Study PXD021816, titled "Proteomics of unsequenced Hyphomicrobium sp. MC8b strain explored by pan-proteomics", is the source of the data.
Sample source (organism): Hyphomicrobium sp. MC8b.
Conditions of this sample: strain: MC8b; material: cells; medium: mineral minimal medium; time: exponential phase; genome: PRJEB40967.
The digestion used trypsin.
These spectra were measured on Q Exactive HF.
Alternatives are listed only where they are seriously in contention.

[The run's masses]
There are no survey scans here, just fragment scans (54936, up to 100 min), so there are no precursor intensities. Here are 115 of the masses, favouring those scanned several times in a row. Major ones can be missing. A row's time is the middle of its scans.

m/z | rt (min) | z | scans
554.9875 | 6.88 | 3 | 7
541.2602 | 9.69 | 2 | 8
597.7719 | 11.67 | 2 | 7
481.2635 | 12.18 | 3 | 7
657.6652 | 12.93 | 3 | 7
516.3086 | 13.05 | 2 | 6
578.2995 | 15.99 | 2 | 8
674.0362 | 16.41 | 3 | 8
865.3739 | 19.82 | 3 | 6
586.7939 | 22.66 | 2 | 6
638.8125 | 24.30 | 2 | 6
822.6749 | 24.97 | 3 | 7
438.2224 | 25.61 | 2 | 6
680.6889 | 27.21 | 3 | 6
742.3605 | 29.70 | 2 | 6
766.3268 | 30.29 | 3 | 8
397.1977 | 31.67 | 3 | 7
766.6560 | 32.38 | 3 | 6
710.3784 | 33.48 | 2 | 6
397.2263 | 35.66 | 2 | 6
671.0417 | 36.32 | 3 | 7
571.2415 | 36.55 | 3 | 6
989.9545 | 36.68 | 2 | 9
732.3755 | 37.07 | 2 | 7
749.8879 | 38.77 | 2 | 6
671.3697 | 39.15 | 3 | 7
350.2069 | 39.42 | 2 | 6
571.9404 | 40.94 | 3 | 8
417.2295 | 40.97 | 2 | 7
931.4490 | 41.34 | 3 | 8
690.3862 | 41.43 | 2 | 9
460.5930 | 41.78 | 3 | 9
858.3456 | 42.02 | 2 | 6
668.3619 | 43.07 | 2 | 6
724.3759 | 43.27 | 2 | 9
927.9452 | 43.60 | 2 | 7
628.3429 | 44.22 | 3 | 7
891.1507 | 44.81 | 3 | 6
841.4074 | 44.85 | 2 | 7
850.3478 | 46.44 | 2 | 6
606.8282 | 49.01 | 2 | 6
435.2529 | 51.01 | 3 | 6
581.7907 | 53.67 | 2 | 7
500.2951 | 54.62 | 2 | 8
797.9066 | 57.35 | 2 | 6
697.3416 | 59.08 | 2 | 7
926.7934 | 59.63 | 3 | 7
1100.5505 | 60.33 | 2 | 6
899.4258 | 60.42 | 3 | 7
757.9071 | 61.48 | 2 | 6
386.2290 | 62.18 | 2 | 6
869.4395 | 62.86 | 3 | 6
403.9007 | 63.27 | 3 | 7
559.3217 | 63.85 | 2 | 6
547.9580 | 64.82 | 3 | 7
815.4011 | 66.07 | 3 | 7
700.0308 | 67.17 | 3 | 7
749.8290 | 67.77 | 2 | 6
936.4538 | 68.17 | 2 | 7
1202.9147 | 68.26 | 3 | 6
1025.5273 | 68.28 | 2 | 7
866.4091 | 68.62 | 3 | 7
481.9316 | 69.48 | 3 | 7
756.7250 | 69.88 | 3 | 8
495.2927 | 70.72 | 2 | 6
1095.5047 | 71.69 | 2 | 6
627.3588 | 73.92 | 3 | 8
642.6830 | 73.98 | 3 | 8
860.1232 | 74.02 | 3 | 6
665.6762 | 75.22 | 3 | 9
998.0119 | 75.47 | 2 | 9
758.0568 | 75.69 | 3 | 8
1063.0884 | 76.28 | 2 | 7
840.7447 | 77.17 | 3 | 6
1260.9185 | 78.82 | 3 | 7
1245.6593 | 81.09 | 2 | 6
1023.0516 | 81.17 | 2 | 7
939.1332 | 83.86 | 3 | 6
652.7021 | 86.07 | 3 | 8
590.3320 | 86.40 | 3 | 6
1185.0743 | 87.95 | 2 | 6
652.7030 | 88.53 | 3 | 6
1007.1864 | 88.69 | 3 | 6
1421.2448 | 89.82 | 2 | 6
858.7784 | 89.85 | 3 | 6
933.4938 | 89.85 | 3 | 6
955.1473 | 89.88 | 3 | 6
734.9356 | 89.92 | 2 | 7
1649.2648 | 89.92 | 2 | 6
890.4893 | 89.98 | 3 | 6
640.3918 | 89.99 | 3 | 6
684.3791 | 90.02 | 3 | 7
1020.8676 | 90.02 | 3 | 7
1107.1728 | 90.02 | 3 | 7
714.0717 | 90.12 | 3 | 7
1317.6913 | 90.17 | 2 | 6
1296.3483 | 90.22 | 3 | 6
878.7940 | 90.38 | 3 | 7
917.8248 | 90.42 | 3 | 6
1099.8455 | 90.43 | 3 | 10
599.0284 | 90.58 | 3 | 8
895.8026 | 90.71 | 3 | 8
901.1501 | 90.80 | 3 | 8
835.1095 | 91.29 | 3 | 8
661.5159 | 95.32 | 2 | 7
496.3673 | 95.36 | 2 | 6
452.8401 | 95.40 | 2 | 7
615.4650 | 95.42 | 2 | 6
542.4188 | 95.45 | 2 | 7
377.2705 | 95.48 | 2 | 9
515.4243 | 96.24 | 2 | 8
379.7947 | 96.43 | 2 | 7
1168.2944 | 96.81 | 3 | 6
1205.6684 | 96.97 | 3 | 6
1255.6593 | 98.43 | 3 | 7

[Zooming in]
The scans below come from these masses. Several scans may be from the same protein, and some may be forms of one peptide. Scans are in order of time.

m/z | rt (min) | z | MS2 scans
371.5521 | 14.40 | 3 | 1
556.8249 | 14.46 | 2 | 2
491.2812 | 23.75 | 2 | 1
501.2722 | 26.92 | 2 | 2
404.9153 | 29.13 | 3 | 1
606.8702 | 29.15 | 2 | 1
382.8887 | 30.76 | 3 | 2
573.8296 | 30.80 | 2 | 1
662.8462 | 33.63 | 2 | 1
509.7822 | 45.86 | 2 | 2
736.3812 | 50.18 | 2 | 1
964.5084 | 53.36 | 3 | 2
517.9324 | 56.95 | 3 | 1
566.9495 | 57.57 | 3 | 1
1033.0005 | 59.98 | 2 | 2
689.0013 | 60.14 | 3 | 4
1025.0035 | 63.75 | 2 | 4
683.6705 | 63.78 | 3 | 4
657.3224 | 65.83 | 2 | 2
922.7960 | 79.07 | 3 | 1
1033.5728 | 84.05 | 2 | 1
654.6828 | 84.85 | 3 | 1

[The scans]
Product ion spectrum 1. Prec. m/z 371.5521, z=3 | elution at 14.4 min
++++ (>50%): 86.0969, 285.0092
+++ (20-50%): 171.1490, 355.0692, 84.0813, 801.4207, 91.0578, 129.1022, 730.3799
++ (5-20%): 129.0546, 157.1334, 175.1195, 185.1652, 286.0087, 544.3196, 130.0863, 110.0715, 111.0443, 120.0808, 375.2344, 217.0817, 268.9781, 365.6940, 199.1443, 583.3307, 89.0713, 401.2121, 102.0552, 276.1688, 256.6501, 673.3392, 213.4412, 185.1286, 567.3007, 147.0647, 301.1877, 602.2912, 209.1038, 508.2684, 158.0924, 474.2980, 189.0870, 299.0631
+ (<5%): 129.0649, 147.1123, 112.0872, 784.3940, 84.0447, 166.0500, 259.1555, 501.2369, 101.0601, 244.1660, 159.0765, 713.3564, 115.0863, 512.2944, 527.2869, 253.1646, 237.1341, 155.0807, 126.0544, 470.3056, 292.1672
Peptide: VVIAGESRGPK (0.99)
Source protein: Methionine adenosyltransferase (SAMN04488557_3453, A0A1I7NTQ4, Hyphomicrobium facile)
Matched peaks:
86.0969: imm. L/I
171.1490: a2
84.0813: imm. K-NH3
801.4207: y8
129.1022: y1-H2O
730.3799: y7
544.3196: y5
130.0863: y1-NH3
365.6940: y7++
199.1443: b2
401.2121: y8++
102.0552: imm. E
301.1877: y3
147.1123: y1
112.0872: imm. R-NH3
784.3940: y8-NH3
84.0447: imm. E-H2O
244.1660: y2
713.3564: y7-NH3
527.2869: y5-NH3

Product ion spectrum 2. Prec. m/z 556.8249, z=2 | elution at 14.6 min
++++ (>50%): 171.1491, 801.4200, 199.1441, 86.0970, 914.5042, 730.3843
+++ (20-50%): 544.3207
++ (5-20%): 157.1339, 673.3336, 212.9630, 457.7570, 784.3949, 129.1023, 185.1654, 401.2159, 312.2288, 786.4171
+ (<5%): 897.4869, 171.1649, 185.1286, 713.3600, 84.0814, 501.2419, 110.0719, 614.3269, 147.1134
The same neutral mass as scan 1, at another charge and at about the same time. Shared peaks include scan 1's b2, y1, y5, y7, y8 and y8++.
Peptide: VVIAGESRGPK (0.99)
Source protein: Methionine adenosyltransferase (SAMN04488557_3453, A0A1I7NTQ4, Hyphomicrobium facile)
Matched peaks:
171.1491: a2
801.4200: y8
199.1441: b2
86.0970: imm. L/I
914.5042: y9
730.3843: y7
544.3207: y5
157.1339: int IA-CO
457.7570: y9++
784.3949: y8-NH3
129.1023: y1-H2O
401.2159: y8++
312.2288: b3
897.4869: y9-NH3
185.1286: int IA
713.3600: y7-NH3
84.0814: imm. K-NH3
147.1134: y1

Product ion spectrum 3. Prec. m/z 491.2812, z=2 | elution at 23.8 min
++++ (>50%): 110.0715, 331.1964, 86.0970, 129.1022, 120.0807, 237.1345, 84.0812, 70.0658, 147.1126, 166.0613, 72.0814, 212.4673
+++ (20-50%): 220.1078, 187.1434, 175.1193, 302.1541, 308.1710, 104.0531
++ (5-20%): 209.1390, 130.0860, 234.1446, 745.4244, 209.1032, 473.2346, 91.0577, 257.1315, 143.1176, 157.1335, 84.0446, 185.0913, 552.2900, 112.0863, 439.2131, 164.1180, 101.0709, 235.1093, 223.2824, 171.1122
Peptide: VHAVMLPSK (0.98)
Source protein: a variant or close relative of Glutamine-dependent NAD(+) synthetase (nadE, A0A1I7NWT0, Hyphomicrobium facile)
Matched peaks:
110.0715: imm. H
331.1964: y3
86.0970: imm. L/I
129.1022: y1-H2O
237.1345: b2
84.0812: imm. K-NH3
70.0658: imm. P
147.1126: y1
72.0814: imm. V
302.1541: int AVM
308.1710: b3
104.0531: imm. M
209.1390: a2
130.0860: y1-NH3
234.1446: y2
745.4244: y7
209.1032: int HA
143.1176: int AV-CO
185.0913: int PS
439.2131: int HAVM
171.1122: int AV

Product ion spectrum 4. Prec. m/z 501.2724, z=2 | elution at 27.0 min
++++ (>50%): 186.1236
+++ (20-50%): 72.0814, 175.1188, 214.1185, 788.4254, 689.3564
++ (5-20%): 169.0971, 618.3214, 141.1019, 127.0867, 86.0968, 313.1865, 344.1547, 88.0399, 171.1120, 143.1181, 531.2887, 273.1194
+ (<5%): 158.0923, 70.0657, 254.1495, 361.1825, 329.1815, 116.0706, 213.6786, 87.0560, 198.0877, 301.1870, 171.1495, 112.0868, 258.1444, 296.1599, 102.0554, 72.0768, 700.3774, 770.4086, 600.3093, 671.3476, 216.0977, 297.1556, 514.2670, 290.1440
Peptide: NVVASGIADR (0.99)
Source protein: Methionine adenosyltransferase (SAMN04488557_3453, A0A1I7NTQ4, Hyphomicrobium facile)
Matched peaks:
186.1236: a2
72.0814: imm. V
175.1188: y1
214.1185: b2
788.4254: y8
689.3564: y7
618.3214: y6
86.0968: imm. L/I
313.1865: b3
344.1547: y3-NH3
88.0399: imm. D
171.1120: int VA
143.1181: int VA-CO
531.2887: y5
273.1194: y2-NH3
158.0923: y1-NH3
361.1825: y3
329.1815: int ASGI
87.0560: a1
198.0877: int ASG-H2O
112.0868: imm. R-NH3
258.1444: int VAS
296.1599: b3-NH3
770.4086: y8-H2O
600.3093: y6-H2O
671.3476: y7-H2O
216.0977: int ASG
514.2670: y5-NH3
290.1440: y2

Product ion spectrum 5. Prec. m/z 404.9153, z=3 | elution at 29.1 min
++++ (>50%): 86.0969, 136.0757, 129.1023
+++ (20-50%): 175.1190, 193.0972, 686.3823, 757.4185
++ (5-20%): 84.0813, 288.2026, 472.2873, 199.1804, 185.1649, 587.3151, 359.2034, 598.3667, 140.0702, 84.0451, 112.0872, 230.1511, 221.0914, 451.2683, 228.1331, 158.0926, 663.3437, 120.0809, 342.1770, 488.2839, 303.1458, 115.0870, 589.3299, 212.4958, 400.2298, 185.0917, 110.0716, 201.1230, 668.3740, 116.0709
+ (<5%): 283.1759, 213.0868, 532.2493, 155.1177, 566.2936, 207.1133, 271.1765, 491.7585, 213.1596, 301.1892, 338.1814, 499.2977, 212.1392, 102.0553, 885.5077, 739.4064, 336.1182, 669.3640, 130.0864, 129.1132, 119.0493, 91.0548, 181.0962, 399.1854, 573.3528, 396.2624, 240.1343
Peptide: ILTKAPTAELR (0.99)
Source protein: Glutamine-dependent NAD(+) synthetase (nadE, A0A1I7NWT0, Hyphomicrobium facile)
Matched peaks:
86.0969: imm. L/I
175.1190: y1
686.3823: y6
757.4185: y7
84.0813: imm. K-NH3
288.2026: y2
199.1804: a2
84.0451: imm. E-H2O
112.0872: imm. R-NH3
158.0926: y1-NH3
488.2839: y4
589.3299: y5
668.3740: y6-H2O
283.1759: int TKA-H2O
271.1765: y2-NH3
301.1892: int TKA
102.0553: imm. E
885.5077: y8
739.4064: y7-H2O
129.1132: imm. R
399.1854: int PTAE
Another precursor seems to contribute: GYDLPSR (2+, m/z 404.20): b2 221.0914, b3 336.1182, y3 359.2034, y4 472.2873, y5 587.3151

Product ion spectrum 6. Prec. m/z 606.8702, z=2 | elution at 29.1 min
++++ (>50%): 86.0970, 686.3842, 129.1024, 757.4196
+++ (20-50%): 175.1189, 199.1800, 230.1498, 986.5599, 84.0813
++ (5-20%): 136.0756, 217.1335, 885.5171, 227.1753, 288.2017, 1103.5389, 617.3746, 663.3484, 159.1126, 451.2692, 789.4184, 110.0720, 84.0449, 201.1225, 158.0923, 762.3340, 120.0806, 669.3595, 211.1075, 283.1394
Same neutral mass as scan 5, at another charge and at about the same time. Shared peaks include that scan's y1, y2, y6, y7 and y8.
Peptide: ILTKAPTAELR (0.99)
Source protein: Glutamine-dependent NAD(+) synthetase (nadE, A0A1I7NWT0, Hyphomicrobium facile)
Matched peaks:
86.0970: imm. L/I
686.3842: y6
757.4196: y7
175.1189: y1
199.1800: a2
230.1498: int TK
986.5599: y9
84.0813: imm. K-NH3
885.5171: y8
227.1753: b2
288.2017: y2
84.0449: imm. E-H2O
158.0923: y1-NH3
669.3595: y6-NH3

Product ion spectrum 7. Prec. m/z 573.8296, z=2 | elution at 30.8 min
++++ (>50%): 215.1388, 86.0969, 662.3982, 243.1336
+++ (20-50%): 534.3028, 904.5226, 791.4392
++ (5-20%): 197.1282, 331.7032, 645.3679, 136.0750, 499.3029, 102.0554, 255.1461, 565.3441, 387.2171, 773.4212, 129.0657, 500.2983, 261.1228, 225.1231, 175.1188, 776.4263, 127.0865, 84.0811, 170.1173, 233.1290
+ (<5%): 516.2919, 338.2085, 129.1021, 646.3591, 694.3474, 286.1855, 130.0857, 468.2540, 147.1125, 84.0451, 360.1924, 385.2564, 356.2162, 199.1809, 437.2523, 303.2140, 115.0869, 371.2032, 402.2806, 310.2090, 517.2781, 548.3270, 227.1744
Peptide: EIIEPYVRK (0.99)
Source protein: a variant or close relative of Methionine adenosyltransferase (SAMN04488557_3453, A0A1I7NTQ4, Hyphomicrobium facile)
Matched peaks:
215.1388: a2
86.0969: imm. L/I
662.3982: y5
243.1336: b2
904.5226: y7
791.4392: y6
331.7032: y5++
645.3679: y5-NH3
136.0750: imm. Y
102.0554: a1
565.3441: y4
387.2171: y6-H2O++
773.4212: y6-H2O
500.2983: y8-H2O++
261.1228: int PY
225.1231: b2-H2O
84.0811: imm. K-NH3
233.1290: int PY-CO
516.2919: int PYVR
338.2085: b3-H2O
129.1021: y1-H2O
286.1855: y2-NH3
130.0857: y1-NH3
147.1125: y1
84.0451: imm. E-H2O
360.1924: int PYV
385.2564: y3-NH3
356.2162: b3
199.1809: int II-CO
303.2140: y2
402.2806: y3
227.1744: int II

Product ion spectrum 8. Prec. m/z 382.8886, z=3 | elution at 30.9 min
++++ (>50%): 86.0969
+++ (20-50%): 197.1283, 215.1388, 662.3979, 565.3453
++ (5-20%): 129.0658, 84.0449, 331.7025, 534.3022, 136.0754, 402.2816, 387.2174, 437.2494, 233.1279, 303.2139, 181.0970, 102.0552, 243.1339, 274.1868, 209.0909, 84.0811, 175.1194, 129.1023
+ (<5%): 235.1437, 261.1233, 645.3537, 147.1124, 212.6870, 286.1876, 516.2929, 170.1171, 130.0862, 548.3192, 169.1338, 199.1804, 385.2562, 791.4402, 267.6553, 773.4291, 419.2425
Same neutral mass as scan 7, at another charge and at about the same time. Shared peaks include that scan's b2, y1, y2, y3, y4, y5, y5++ and y6.
Peptide: EIIEPYVRK (0.99)
Source protein: a variant or close relative of Methionine adenosyltransferase (SAMN04488557_3453, A0A1I7NTQ4, Hyphomicrobium facile)
Matched peaks:
86.0969: imm. L/I
215.1388: a2
662.3979: y5
565.3453: y4
84.0449: imm. E-H2O
331.7025: y5++
136.0754: imm. Y
402.2816: y3
387.2174: y6-H2O++
233.1279: int PY-CO
303.2139: y2
102.0552: a1
243.1339: b2
84.0811: imm. K-NH3
129.1023: y1-H2O
261.1233: int PY
147.1124: y1
286.1876: y2-NH3
516.2929: int PYVR
130.0862: y1-NH3
548.3192: y4-NH3
385.2562: y3-NH3
791.4402: y6
773.4291: y6-H2O
419.2425: int YVR

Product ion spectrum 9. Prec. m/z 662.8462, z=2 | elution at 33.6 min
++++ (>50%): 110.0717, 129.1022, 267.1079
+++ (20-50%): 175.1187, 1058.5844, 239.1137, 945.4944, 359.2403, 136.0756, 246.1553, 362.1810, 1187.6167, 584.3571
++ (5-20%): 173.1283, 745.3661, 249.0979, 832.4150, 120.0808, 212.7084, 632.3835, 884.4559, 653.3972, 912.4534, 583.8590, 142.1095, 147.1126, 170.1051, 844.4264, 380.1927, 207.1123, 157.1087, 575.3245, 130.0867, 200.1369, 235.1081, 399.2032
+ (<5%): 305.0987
Peptide: HEILQETDAIR (0.99)
Source protein: Lysophospholipase (SAMN04488557_0571, A0A1I7MWI5, Hyphomicrobium facile)
Matched peaks:
110.0717: imm. H
267.1079: b2
175.1187: y1
1058.5844: y9
239.1137: a2
945.4944: y8
359.2403: y3
362.1810: b3-H2O
1187.6167: y10
249.0979: b2-H2O
832.4150: y7
380.1927: b3
157.1087: y1-H2O

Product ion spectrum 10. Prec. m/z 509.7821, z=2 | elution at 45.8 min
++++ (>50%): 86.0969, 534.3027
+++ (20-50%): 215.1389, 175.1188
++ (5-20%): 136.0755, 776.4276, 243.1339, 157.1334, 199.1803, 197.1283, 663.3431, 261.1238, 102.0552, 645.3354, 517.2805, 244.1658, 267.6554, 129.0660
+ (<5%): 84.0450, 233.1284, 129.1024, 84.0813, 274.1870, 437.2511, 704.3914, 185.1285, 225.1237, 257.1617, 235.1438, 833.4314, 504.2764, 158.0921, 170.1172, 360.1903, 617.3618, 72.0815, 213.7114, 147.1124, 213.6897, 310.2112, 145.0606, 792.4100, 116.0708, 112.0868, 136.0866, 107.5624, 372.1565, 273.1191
Relative to scan 8, the neutral mass is about 128.09 Da lighter. The peaks in common include that scan's b2. Moved by the same mass, divided by the ion's charge: that scan's y2 to 175.1188 (y1 here), y3 to 274.1870 (y2 here), y4 to 437.2511 (y3 here), y5 to 534.3027 (y4 here), y5++ to 267.6554 (y4++ here).
Peptide: EIIEPYVR (0.99)
Source protein: a variant or close relative of Methionine adenosyltransferase (SAMN04488557_3453, A0A1I7NTQ4, Hyphomicrobium facile)
Matched peaks:
86.0969: imm. L/I
534.3027: y4
215.1389: a2
175.1188: y1
136.0755: imm. Y
776.4276: y6
243.1339: b2
663.3431: y5
261.1238: int PY
102.0552: a1
645.3354: y5-H2O
517.2805: y4-NH3
267.6554: y4++
84.0450: imm. E-H2O
233.1284: int PY-CO
274.1870: y2
437.2511: y3
225.1237: b2-H2O
257.1617: y2-NH3
158.0921: y1-NH3
360.1903: int PYV
72.0815: imm. V
112.0868: imm. R-NH3

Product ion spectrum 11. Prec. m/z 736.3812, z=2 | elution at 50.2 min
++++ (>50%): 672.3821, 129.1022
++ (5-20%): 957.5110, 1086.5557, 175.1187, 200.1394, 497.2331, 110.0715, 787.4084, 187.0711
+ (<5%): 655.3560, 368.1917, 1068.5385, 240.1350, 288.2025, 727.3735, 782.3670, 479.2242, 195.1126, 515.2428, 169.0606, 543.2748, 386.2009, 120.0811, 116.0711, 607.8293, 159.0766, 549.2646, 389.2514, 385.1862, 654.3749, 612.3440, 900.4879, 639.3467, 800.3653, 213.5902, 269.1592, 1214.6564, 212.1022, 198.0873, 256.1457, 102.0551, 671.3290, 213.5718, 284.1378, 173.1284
Peptide: unassigned

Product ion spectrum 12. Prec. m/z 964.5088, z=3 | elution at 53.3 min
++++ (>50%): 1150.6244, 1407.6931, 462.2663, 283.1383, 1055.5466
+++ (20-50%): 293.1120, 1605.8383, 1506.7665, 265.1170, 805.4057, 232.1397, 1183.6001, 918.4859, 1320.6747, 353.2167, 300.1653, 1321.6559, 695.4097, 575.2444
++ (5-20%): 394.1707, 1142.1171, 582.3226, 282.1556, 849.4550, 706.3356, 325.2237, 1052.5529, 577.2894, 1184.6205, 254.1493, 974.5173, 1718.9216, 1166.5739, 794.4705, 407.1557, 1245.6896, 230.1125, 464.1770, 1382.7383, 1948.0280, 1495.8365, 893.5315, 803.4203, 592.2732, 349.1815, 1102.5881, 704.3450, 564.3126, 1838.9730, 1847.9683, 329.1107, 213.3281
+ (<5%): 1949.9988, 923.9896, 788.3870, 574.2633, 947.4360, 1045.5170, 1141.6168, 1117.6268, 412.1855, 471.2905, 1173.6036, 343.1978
Peptide: YENGKPVGVTQIVVSHQHIVEDLSSR (0.99)
Source protein: Methionine adenosyltransferase (SAMN04488557_3453, A0A1I7NTQ4, Hyphomicrobium facile)
Matched peaks:
1150.6244: y21++
1407.6931: y12
462.2663: y4
1055.5466: y9
293.1120: b2
1605.8383: y14
1506.7665: y13
265.1170: a2
805.4057: y7
1183.6001: y10
918.4859: y8
1320.6747: y11
353.2167: int PVGV
300.1653: int NGK
575.2444: b5-NH3
1142.1171: y21-NH3++
582.3226: int PVGVTQ
706.3356: y6
325.2237: int KPV
1052.5529: y19++
577.2894: y5
254.1493: int PVG
974.5173: y17++
1718.9216: y15
1166.5739: y10-NH3
407.1557: b3
230.1125: int TQ
464.1770: b4
1948.0280: y17
803.4203: y14++
592.2732: b5
349.1815: y3
704.3450: y12++
923.9896: y16++
788.3870: b7
574.2633: b5-H2O
1045.5170: b10
1141.6168: y21-H2O++
1173.6036: b11
343.1978: int TQI

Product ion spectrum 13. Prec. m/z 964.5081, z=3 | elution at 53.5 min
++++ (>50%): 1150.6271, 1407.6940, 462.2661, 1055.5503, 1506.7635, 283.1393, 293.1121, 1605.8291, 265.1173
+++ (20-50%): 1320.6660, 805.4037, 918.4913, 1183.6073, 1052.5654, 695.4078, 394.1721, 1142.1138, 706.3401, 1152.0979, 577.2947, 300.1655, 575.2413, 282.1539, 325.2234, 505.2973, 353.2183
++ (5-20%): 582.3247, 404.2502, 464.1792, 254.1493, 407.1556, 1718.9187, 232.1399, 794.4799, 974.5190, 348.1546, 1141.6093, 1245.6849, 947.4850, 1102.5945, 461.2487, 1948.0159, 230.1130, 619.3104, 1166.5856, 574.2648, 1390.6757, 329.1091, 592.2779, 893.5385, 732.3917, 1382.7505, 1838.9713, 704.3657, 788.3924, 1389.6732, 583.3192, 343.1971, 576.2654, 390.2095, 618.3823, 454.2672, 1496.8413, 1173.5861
The same precursor as scan 12 and at about the same time. Recurring here: that scan's y12, y13, y14, y15, y17, y17++, y19++ and y21++.
Peptide: YENGKPVGVTQIVVSHQHIVEDLSSR (0.99)
Source protein: Methionine adenosyltransferase (SAMN04488557_3453, A0A1I7NTQ4, Hyphomicrobium facile)
Matched peaks:
1150.6271: y21++
1407.6940: y12
462.2661: y4
1055.5503: y9
1506.7635: y13
293.1121: b2
1605.8291: y14
265.1173: a2
1320.6660: y11
805.4037: y7
918.4913: y8
1183.6073: y10
1052.5654: y19++
1142.1138: y21-NH3++
706.3401: y6
577.2947: y5
300.1655: int NGK
575.2413: b5-NH3
325.2234: int KPV
353.2183: int PVGV
582.3247: int PVGVTQ
464.1792: b4
254.1493: int PVG
407.1556: b3
1718.9187: y15
974.5190: y17++
1141.6093: y21-H2O++
1948.0159: y17
230.1130: int TQ
1166.5856: y10-NH3
574.2648: b5-H2O
1390.6757: y12-NH3
592.2779: b5
704.3657: y12++
788.3924: b7
1389.6732: y12-H2O
343.1971: int TQI
454.2672: int PVGVT
1173.5861: b11

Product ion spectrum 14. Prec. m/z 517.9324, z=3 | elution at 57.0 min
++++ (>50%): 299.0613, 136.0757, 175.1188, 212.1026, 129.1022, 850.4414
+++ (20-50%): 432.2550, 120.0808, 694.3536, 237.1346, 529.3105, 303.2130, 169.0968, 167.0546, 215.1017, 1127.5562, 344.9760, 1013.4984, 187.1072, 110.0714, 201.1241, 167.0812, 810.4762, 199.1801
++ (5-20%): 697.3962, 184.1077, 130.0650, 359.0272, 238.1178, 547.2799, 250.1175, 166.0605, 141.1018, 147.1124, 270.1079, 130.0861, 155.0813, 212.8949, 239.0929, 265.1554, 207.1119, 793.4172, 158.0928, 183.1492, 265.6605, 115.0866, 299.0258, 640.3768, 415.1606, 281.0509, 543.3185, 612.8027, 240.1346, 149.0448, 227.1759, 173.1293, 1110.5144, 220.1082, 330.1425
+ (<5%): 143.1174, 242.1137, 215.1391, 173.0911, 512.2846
Peptide: VDLPNYGVFDEKR (0.99)
Source protein: Glutamine-dependent NAD(+) synthetase (nadE, A0A1I7NWT0, Hyphomicrobium facile)
Matched peaks:
136.0757: imm. Y
175.1188: y1
850.4414: y7
432.2550: y3
120.0808: imm. F
694.3536: y5
303.2130: y2
215.1017: b2
1127.5562: y9
1013.4984: y8
187.1072: a2
547.2799: y4
793.4172: y6
158.0928: y1-NH3
612.8027: y10++
1110.5144: y9-NH3

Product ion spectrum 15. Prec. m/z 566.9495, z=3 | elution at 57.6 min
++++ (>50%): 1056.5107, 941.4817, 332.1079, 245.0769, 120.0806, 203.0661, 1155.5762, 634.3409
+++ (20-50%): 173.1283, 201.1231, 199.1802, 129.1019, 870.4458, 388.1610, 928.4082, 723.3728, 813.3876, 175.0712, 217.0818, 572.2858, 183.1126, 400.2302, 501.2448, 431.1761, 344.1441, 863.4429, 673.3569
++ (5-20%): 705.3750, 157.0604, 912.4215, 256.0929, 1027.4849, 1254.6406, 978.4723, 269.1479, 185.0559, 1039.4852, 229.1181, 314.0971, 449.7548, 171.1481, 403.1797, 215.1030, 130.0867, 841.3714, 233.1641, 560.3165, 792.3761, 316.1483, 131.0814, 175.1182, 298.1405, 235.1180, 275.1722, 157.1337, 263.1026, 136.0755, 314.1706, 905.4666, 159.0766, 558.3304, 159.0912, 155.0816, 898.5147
Peptide: ISDEVVDAFYREGAK (0.99)
Source protein: Methionine adenosyltransferase (SAMN04488557_3453, A0A1I7NTQ4, Hyphomicrobium facile)
Matched peaks:
1056.5107: y9
941.4817: y8
332.1079: int SDE
120.0806: imm. F
1155.5762: y10
173.1283: a2
201.1231: b2
129.1019: y1-H2O
870.4458: y7
723.3728: y6
183.1126: b2-H2O
431.1761: int SDEV
344.1441: int DEV
705.3750: y6-H2O
1254.6406: y11
1039.4852: y9-NH3
314.0971: int SDE-H2O
130.0867: y1-NH3
560.3165: y5
316.1483: b3
298.1405: b3-H2O
275.1722: y3
136.0755: imm. Y
314.1706: int VVD

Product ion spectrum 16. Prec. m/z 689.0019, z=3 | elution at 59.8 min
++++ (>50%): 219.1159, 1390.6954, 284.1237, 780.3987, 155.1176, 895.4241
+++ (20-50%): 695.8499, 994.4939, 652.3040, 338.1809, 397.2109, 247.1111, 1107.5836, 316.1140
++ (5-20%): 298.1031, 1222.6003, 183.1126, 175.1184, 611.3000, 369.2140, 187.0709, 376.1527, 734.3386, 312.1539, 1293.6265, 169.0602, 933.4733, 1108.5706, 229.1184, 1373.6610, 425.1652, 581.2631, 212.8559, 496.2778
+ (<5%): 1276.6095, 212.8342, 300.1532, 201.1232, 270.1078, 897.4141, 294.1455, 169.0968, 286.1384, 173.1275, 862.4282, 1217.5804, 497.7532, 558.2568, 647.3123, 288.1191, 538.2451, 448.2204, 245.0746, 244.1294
Peptide: M[+15.9949]VEGEIPADLVDKANEYR (0.99)
Matched peaks:
219.1159: a2
1390.6954: y12
284.1237: int PAD
780.3987: y6
895.4241: y7
695.8499: y12++
994.4939: y8
652.3040: y5
338.1809: y2
247.1111: b2
1107.5836: y9
316.1140: int EGE
298.1031: int EGE-H2O
1222.6003: y10
183.1126: b2-CH4SO
175.1184: y1
611.3000: b6-CH4SO
187.0709: int EG
376.1527: b3
312.1539: b3-CH4SO
1293.6265: y11
169.0602: int EG-H2O
229.1184: int VE
1373.6610: y12-NH3
581.2631: y4
496.2778: int PADLV
1276.6095: y11-NH3
300.1532: int GEI
201.1232: int VE-CO
169.0968: int PA
286.1384: int VEG
497.7532: y8++
448.2204: y7++
244.1294: int DK

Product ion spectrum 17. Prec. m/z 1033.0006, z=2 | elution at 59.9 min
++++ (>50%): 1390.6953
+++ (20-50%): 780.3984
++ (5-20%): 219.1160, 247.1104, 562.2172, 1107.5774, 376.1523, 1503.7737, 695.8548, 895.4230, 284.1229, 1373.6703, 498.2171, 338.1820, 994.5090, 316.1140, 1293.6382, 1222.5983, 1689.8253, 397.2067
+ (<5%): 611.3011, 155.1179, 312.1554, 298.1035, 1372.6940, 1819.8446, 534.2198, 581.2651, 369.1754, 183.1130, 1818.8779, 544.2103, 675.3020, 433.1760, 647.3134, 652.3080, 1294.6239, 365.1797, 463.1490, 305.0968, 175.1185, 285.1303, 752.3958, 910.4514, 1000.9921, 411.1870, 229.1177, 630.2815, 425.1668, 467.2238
Same neutral mass as scan 16, at another charge and at about the same time. Recurring here: that scan's y5, y6, y7, y9, y10, y11, y12 and y12++.
Peptide: M[+15.9949]VEGEIPADLVDKANEYR (0.99)
Matched peaks:
1390.6953: y12
780.3984: y6
219.1160: a2
247.1104: b2
562.2172: b5
1107.5774: y9
376.1523: b3
1503.7737: y13
695.8548: y12++
895.4230: y7
284.1229: int PAD
1373.6703: y12-NH3
498.2171: b5-CH4SO
338.1820: y2
316.1140: int EGE
1293.6382: y11
1222.5983: y10
1689.8253: y15
397.2067: int GEIP
611.3011: b6-CH4SO
312.1554: b3-CH4SO
298.1035: int EGE-H2O
1372.6940: y12-H2O
534.2198: a5
581.2651: y4
369.1754: b4-CH4SO
183.1130: b2-CH4SO
1818.8779: y16
544.2103: b5-H2O
675.3020: b6
433.1760: b4
652.3080: y5
175.1185: y1
752.3958: y13++
1000.9921: precursor-CH4SO++
229.1177: int VE
467.2238: y3

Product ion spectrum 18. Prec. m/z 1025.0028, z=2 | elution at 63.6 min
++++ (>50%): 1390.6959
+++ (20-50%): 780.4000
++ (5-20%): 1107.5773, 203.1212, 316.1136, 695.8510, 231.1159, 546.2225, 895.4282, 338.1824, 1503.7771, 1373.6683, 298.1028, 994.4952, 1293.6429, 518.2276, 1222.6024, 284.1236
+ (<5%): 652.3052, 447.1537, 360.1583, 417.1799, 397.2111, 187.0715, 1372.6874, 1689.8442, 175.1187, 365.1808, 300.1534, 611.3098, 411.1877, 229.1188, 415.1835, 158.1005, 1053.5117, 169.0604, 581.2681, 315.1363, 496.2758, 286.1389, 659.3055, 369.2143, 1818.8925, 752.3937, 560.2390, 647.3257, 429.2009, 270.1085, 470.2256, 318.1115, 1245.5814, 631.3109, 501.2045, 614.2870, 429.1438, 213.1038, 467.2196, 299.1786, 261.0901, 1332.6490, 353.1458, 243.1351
Relative to scan 16, this peptide measures about 15.99 Da lighter. Recurring here: scan 16's y6, y7, y8, y9, y10, y11, y12 and y12++. Shifted by that mass: scan 16's b2 to 231.1159, b3 to 360.1583.
Peptide: MVEGEIPADLVDKANEYR (0.99)
Matched peaks:
1390.6959: y12
780.4000: y6
1107.5773: y9
203.1212: a2
316.1136: int EGE
695.8510: y12++
231.1159: b2
546.2225: b5
895.4282: y7
338.1824: y2
1503.7771: y13
1373.6683: y12-NH3
298.1028: int EGE-H2O
994.4952: y8
1293.6429: y11
518.2276: a5
1222.6024: y10
284.1236: int PAD
652.3052: y5
360.1583: b3
417.1799: b4
397.2111: int GEIP
187.0715: int EG
1372.6874: y12-H2O
1689.8442: y15
175.1187: y1
300.1534: int GEI
229.1188: int VE
415.1835: int VEGE
169.0604: int EG-H2O
581.2681: y4
496.2758: int PADLV
286.1389: int VEG
659.3055: b6
1818.8925: y16
752.3937: y13++
647.3257: y11++
429.2009: int EGEI
631.3109: a6
213.1038: b2-H2O
467.2196: y3
243.1351: int EI

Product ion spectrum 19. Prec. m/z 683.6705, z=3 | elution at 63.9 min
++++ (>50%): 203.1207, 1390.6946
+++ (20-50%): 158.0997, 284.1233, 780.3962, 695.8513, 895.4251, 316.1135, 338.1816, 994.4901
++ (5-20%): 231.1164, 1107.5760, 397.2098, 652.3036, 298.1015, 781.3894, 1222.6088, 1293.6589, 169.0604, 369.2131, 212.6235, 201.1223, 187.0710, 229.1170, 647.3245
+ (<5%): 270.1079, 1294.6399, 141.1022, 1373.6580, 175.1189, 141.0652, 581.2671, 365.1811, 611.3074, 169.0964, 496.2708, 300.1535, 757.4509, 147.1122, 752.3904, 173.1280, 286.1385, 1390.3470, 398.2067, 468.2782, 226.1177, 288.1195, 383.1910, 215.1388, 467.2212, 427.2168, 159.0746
Same neutral mass as scan 18, in a different charge state and at about the same time. Recurring here: scan 18's y7, y8, y9, y10, y11++, y12, y12++ and y13++.
Peptide: MVEGEIPADLVDKANEYR (0.99)
Matched peaks:
203.1207: a2
1390.6946: y12
284.1233: int PAD
780.3962: y6
695.8513: y12++
895.4251: y7
316.1135: int EGE
338.1816: y2
994.4901: y8
231.1164: b2
1107.5760: y9
397.2098: int GEIP
652.3036: y5
298.1015: int EGE-H2O
1222.6088: y10
169.0604: int EG-H2O
201.1223: int VE-CO
187.0710: int EG
229.1170: int VE
647.3245: y11++
141.1022: int PA-CO
1373.6580: y12-NH3
175.1189: y1
581.2671: y4
169.0964: int PA
300.1535: int GEI
752.3904: y13++
286.1385: int VEG
467.2212: y3
159.0746: int EG-CO

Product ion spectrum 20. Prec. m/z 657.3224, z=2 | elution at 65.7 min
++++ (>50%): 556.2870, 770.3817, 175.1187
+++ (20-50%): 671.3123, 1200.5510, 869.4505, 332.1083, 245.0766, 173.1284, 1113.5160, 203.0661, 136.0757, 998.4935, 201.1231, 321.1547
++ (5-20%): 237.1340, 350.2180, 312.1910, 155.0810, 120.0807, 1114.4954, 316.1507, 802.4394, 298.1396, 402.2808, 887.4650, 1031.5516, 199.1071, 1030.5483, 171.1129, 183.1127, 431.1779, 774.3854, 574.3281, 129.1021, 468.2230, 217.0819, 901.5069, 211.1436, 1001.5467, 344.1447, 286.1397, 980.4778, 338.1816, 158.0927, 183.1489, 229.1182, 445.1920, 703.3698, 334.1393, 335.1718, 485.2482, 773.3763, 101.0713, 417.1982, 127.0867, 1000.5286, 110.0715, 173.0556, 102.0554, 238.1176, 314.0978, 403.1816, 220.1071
Relative to scan 15, the neutral mass is about 385.20 Da lighter. Recurring here: scan 15's b2 and b3. Shifted by that mass: that scan's y5 to 175.1187 (y1 here), y6 to 338.1816 (y2 here), y7 to 485.2482 (y3 here), y8 to 556.2870 (y4 here), y9 to 671.3123 (y5 here).
Peptide: ISDEVVDAFYR (0.99)
Source protein: Methionine adenosyltransferase (SAMN04488557_3453, A0A1I7NTQ4, Hyphomicrobium facile)
Matched peaks:
556.2870: y4
770.3817: y6
175.1187: y1
671.3123: y5
1200.5510: y10
869.4505: y7
332.1083: int SDE
245.0766: int DE
173.1284: a2
1113.5160: y9
203.0661: int SD
136.0757: imm. Y
998.4935: y8
201.1231: b2
321.1547: y2-NH3
120.0807: imm. F
316.1507: b3
298.1396: b3-H2O
183.1127: b2-H2O
431.1779: int SDEV
468.2230: y3-NH3
217.0819: int DE-CO
344.1447: int DEV
286.1397: int VDA
980.4778: y8-H2O
338.1816: y2
158.0927: y1-NH3
229.1182: int EV
445.1920: b4
334.1393: int DAF
485.2482: y3
417.1982: a4
102.0554: imm. E
314.0978: int SDE-H2O

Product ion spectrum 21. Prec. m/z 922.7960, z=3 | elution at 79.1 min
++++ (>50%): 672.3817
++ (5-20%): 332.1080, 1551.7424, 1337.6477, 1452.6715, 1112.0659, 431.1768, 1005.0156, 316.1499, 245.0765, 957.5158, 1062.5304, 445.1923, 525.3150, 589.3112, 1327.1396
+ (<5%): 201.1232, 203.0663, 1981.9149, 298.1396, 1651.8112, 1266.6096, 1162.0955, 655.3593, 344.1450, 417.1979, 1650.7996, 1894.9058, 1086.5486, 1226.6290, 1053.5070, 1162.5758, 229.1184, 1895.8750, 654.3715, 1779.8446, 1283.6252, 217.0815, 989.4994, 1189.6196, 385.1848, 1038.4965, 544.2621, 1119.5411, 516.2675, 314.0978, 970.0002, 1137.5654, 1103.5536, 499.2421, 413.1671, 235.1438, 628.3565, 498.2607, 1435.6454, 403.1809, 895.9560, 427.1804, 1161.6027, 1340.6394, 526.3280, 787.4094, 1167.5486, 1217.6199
Compared with scan 20, this peptide measures about 1452.74 Da heavier. Shared peaks include scan 20's b2, b3 and b4.
Peptide: ISDEVVDAFYREGAKEGLDPWSIR[+14.0157] (0.80)
Source protein: Methionine adenosyltransferase (SAMN04488557_3453, A0A1I7NTQ4, Hyphomicrobium facile), if the peptide is right
Matched peaks:
672.3817: y5
332.1080: int SDE
1112.0659: y19++
431.1768: int SDEV
1005.0156: y17++
316.1499: b3
245.0765: int DE
957.5158: y8
1062.5304: y18++
445.1923: b4
1327.1396: y23++
201.1232: b2
203.0663: int SD
298.1396: b3-H2O
1162.0955: y20++ isotope
655.3593: y5-NH3
344.1450: int DEV
417.1979: a4
1086.5486: y9
229.1184: int EV
654.3715: y5-H2O
1283.6252: y22++
217.0815: int DE-CO
544.2621: b5
516.2675: a5
314.0978: int SDE-H2O
1103.5536: y19-NH3++
895.9560: y15++
427.1804: b4-H2O
1161.6027: y20++
787.4094: y6
1217.6199: y21-NH3++

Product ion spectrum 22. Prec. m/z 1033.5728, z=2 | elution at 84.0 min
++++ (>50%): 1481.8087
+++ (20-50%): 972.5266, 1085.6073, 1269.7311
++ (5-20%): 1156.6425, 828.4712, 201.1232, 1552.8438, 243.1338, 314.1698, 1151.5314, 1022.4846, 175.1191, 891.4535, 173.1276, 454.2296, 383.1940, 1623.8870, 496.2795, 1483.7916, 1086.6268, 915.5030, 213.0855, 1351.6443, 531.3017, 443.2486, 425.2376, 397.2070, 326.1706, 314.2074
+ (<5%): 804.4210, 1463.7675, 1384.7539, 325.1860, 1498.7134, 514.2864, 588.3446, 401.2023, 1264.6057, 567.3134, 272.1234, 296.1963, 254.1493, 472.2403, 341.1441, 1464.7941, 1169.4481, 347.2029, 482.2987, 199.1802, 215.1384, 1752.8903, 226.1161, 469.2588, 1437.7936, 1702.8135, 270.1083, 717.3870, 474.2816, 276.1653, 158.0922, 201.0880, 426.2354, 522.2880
Peptide: no peptide assigned

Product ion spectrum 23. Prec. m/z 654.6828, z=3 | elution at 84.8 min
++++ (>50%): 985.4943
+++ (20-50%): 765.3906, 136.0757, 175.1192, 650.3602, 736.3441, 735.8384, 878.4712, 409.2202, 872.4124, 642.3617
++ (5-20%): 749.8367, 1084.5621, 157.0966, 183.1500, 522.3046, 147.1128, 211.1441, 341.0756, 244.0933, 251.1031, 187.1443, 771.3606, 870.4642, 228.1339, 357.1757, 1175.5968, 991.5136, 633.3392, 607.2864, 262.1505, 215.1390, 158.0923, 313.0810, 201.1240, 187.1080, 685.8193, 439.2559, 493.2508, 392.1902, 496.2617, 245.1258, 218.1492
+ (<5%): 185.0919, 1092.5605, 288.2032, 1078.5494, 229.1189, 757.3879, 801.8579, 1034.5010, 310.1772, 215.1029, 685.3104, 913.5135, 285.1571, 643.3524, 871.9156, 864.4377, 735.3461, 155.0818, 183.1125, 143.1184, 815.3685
Peptide: ITGRVDVEDVLDQIFSR (0.99)
Source protein: tRNA modification GTPase MnmE (mnmE, A0A1I7NSM6, Hyphomicrobium facile)
Matched peaks:
985.4943: b9
765.3906: y6
175.1192: y1
650.3602: y5
878.4712: y7
409.2202: y3
642.3617: b6
1084.5621: b10
522.3046: y4
244.0933: int DQ
187.1443: a2
870.4642: b8
357.1757: int LDQ
633.3392: y5-NH3
262.1505: y2
215.1390: b2
158.0923: y1-NH3
201.1240: int VE-CO
187.1080: int VD-CO
493.2508: b9++
392.1902: y3-NH3
245.1258: y2-NH3
1092.5605: y9
229.1189: int VE
215.1029: int VD

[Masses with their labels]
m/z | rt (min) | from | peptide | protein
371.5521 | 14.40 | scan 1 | VVIAGESRGPK | Methionine adenosyltransferase (A0A1I7NTQ4)
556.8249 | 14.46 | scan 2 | VVIAGESRGPK | Methionine adenosyltransferase (A0A1I7NTQ4)
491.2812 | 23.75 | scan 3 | VHAVMLPSK | a variant or close relative of nadE
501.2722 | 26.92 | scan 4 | NVVASGIADR | Methionine adenosyltransferase (A0A1I7NTQ4)
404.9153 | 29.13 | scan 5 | ILTKAPTAELR | nadE
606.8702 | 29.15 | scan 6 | ILTKAPTAELR | nadE
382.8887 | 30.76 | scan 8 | EIIEPYVRK | a variant or close relative of Methionine adenosyltransferase (A0A1I7NTQ4)
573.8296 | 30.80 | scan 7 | EIIEPYVRK | a variant or close relative of Methionine adenosyltransferase (A0A1I7NTQ4)
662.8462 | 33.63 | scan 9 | HEILQETDAIR | Lysophospholipase (A0A1I7MWI5)
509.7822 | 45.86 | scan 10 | EIIEPYVR | a variant or close relative of Methionine adenosyltransferase (A0A1I7NTQ4)
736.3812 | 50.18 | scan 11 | unlabelled | -
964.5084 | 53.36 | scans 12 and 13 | YENGKPVGVTQIVVSHQHIVEDLSSR | Methionine adenosyltransferase (A0A1I7NTQ4)
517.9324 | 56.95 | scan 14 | VDLPNYGVFDEKR | nadE
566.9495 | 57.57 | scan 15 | ISDEVVDAFYREGAK | Methionine adenosyltransferase (A0A1I7NTQ4)
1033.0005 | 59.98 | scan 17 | M[+15.9949]VEGEIPADLVDKANEYR | -
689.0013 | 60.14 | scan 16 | M[+15.9949]VEGEIPADLVDKANEYR | -
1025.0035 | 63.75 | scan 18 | MVEGEIPADLVDKANEYR | -
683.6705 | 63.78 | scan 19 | MVEGEIPADLVDKANEYR | -
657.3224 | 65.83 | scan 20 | ISDEVVDAFYR | Methionine adenosyltransferase (A0A1I7NTQ4)
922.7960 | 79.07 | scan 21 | ISDEVVDAFYREGAKEGLDPWSIR[+14.0157] (uncertain) | Methionine adenosyltransferase (A0A1I7NTQ4), if the peptide is right
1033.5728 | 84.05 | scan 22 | unlabelled | -
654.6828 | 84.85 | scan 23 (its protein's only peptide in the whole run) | ITGRVDVEDVLDQIFSR | mnmE (rests on one peptide)

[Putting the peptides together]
- Scans 1, 2, 4, 7, 8, 10, 12, 13, 15 and 20: 7 peptides of Methionine adenosyltransferase (SAMN04488557_3453, A0A1I7NTQ4, Hyphomicrobium facile) or of its close relatives. Scan 21 may belong here too.
- Scans 3, 5, 6 and 14: 3 peptides of Glutamine-dependent NAD(+) synthetase (nadE, A0A1I7NWT0, Hyphomicrobium facile) or of its close relatives.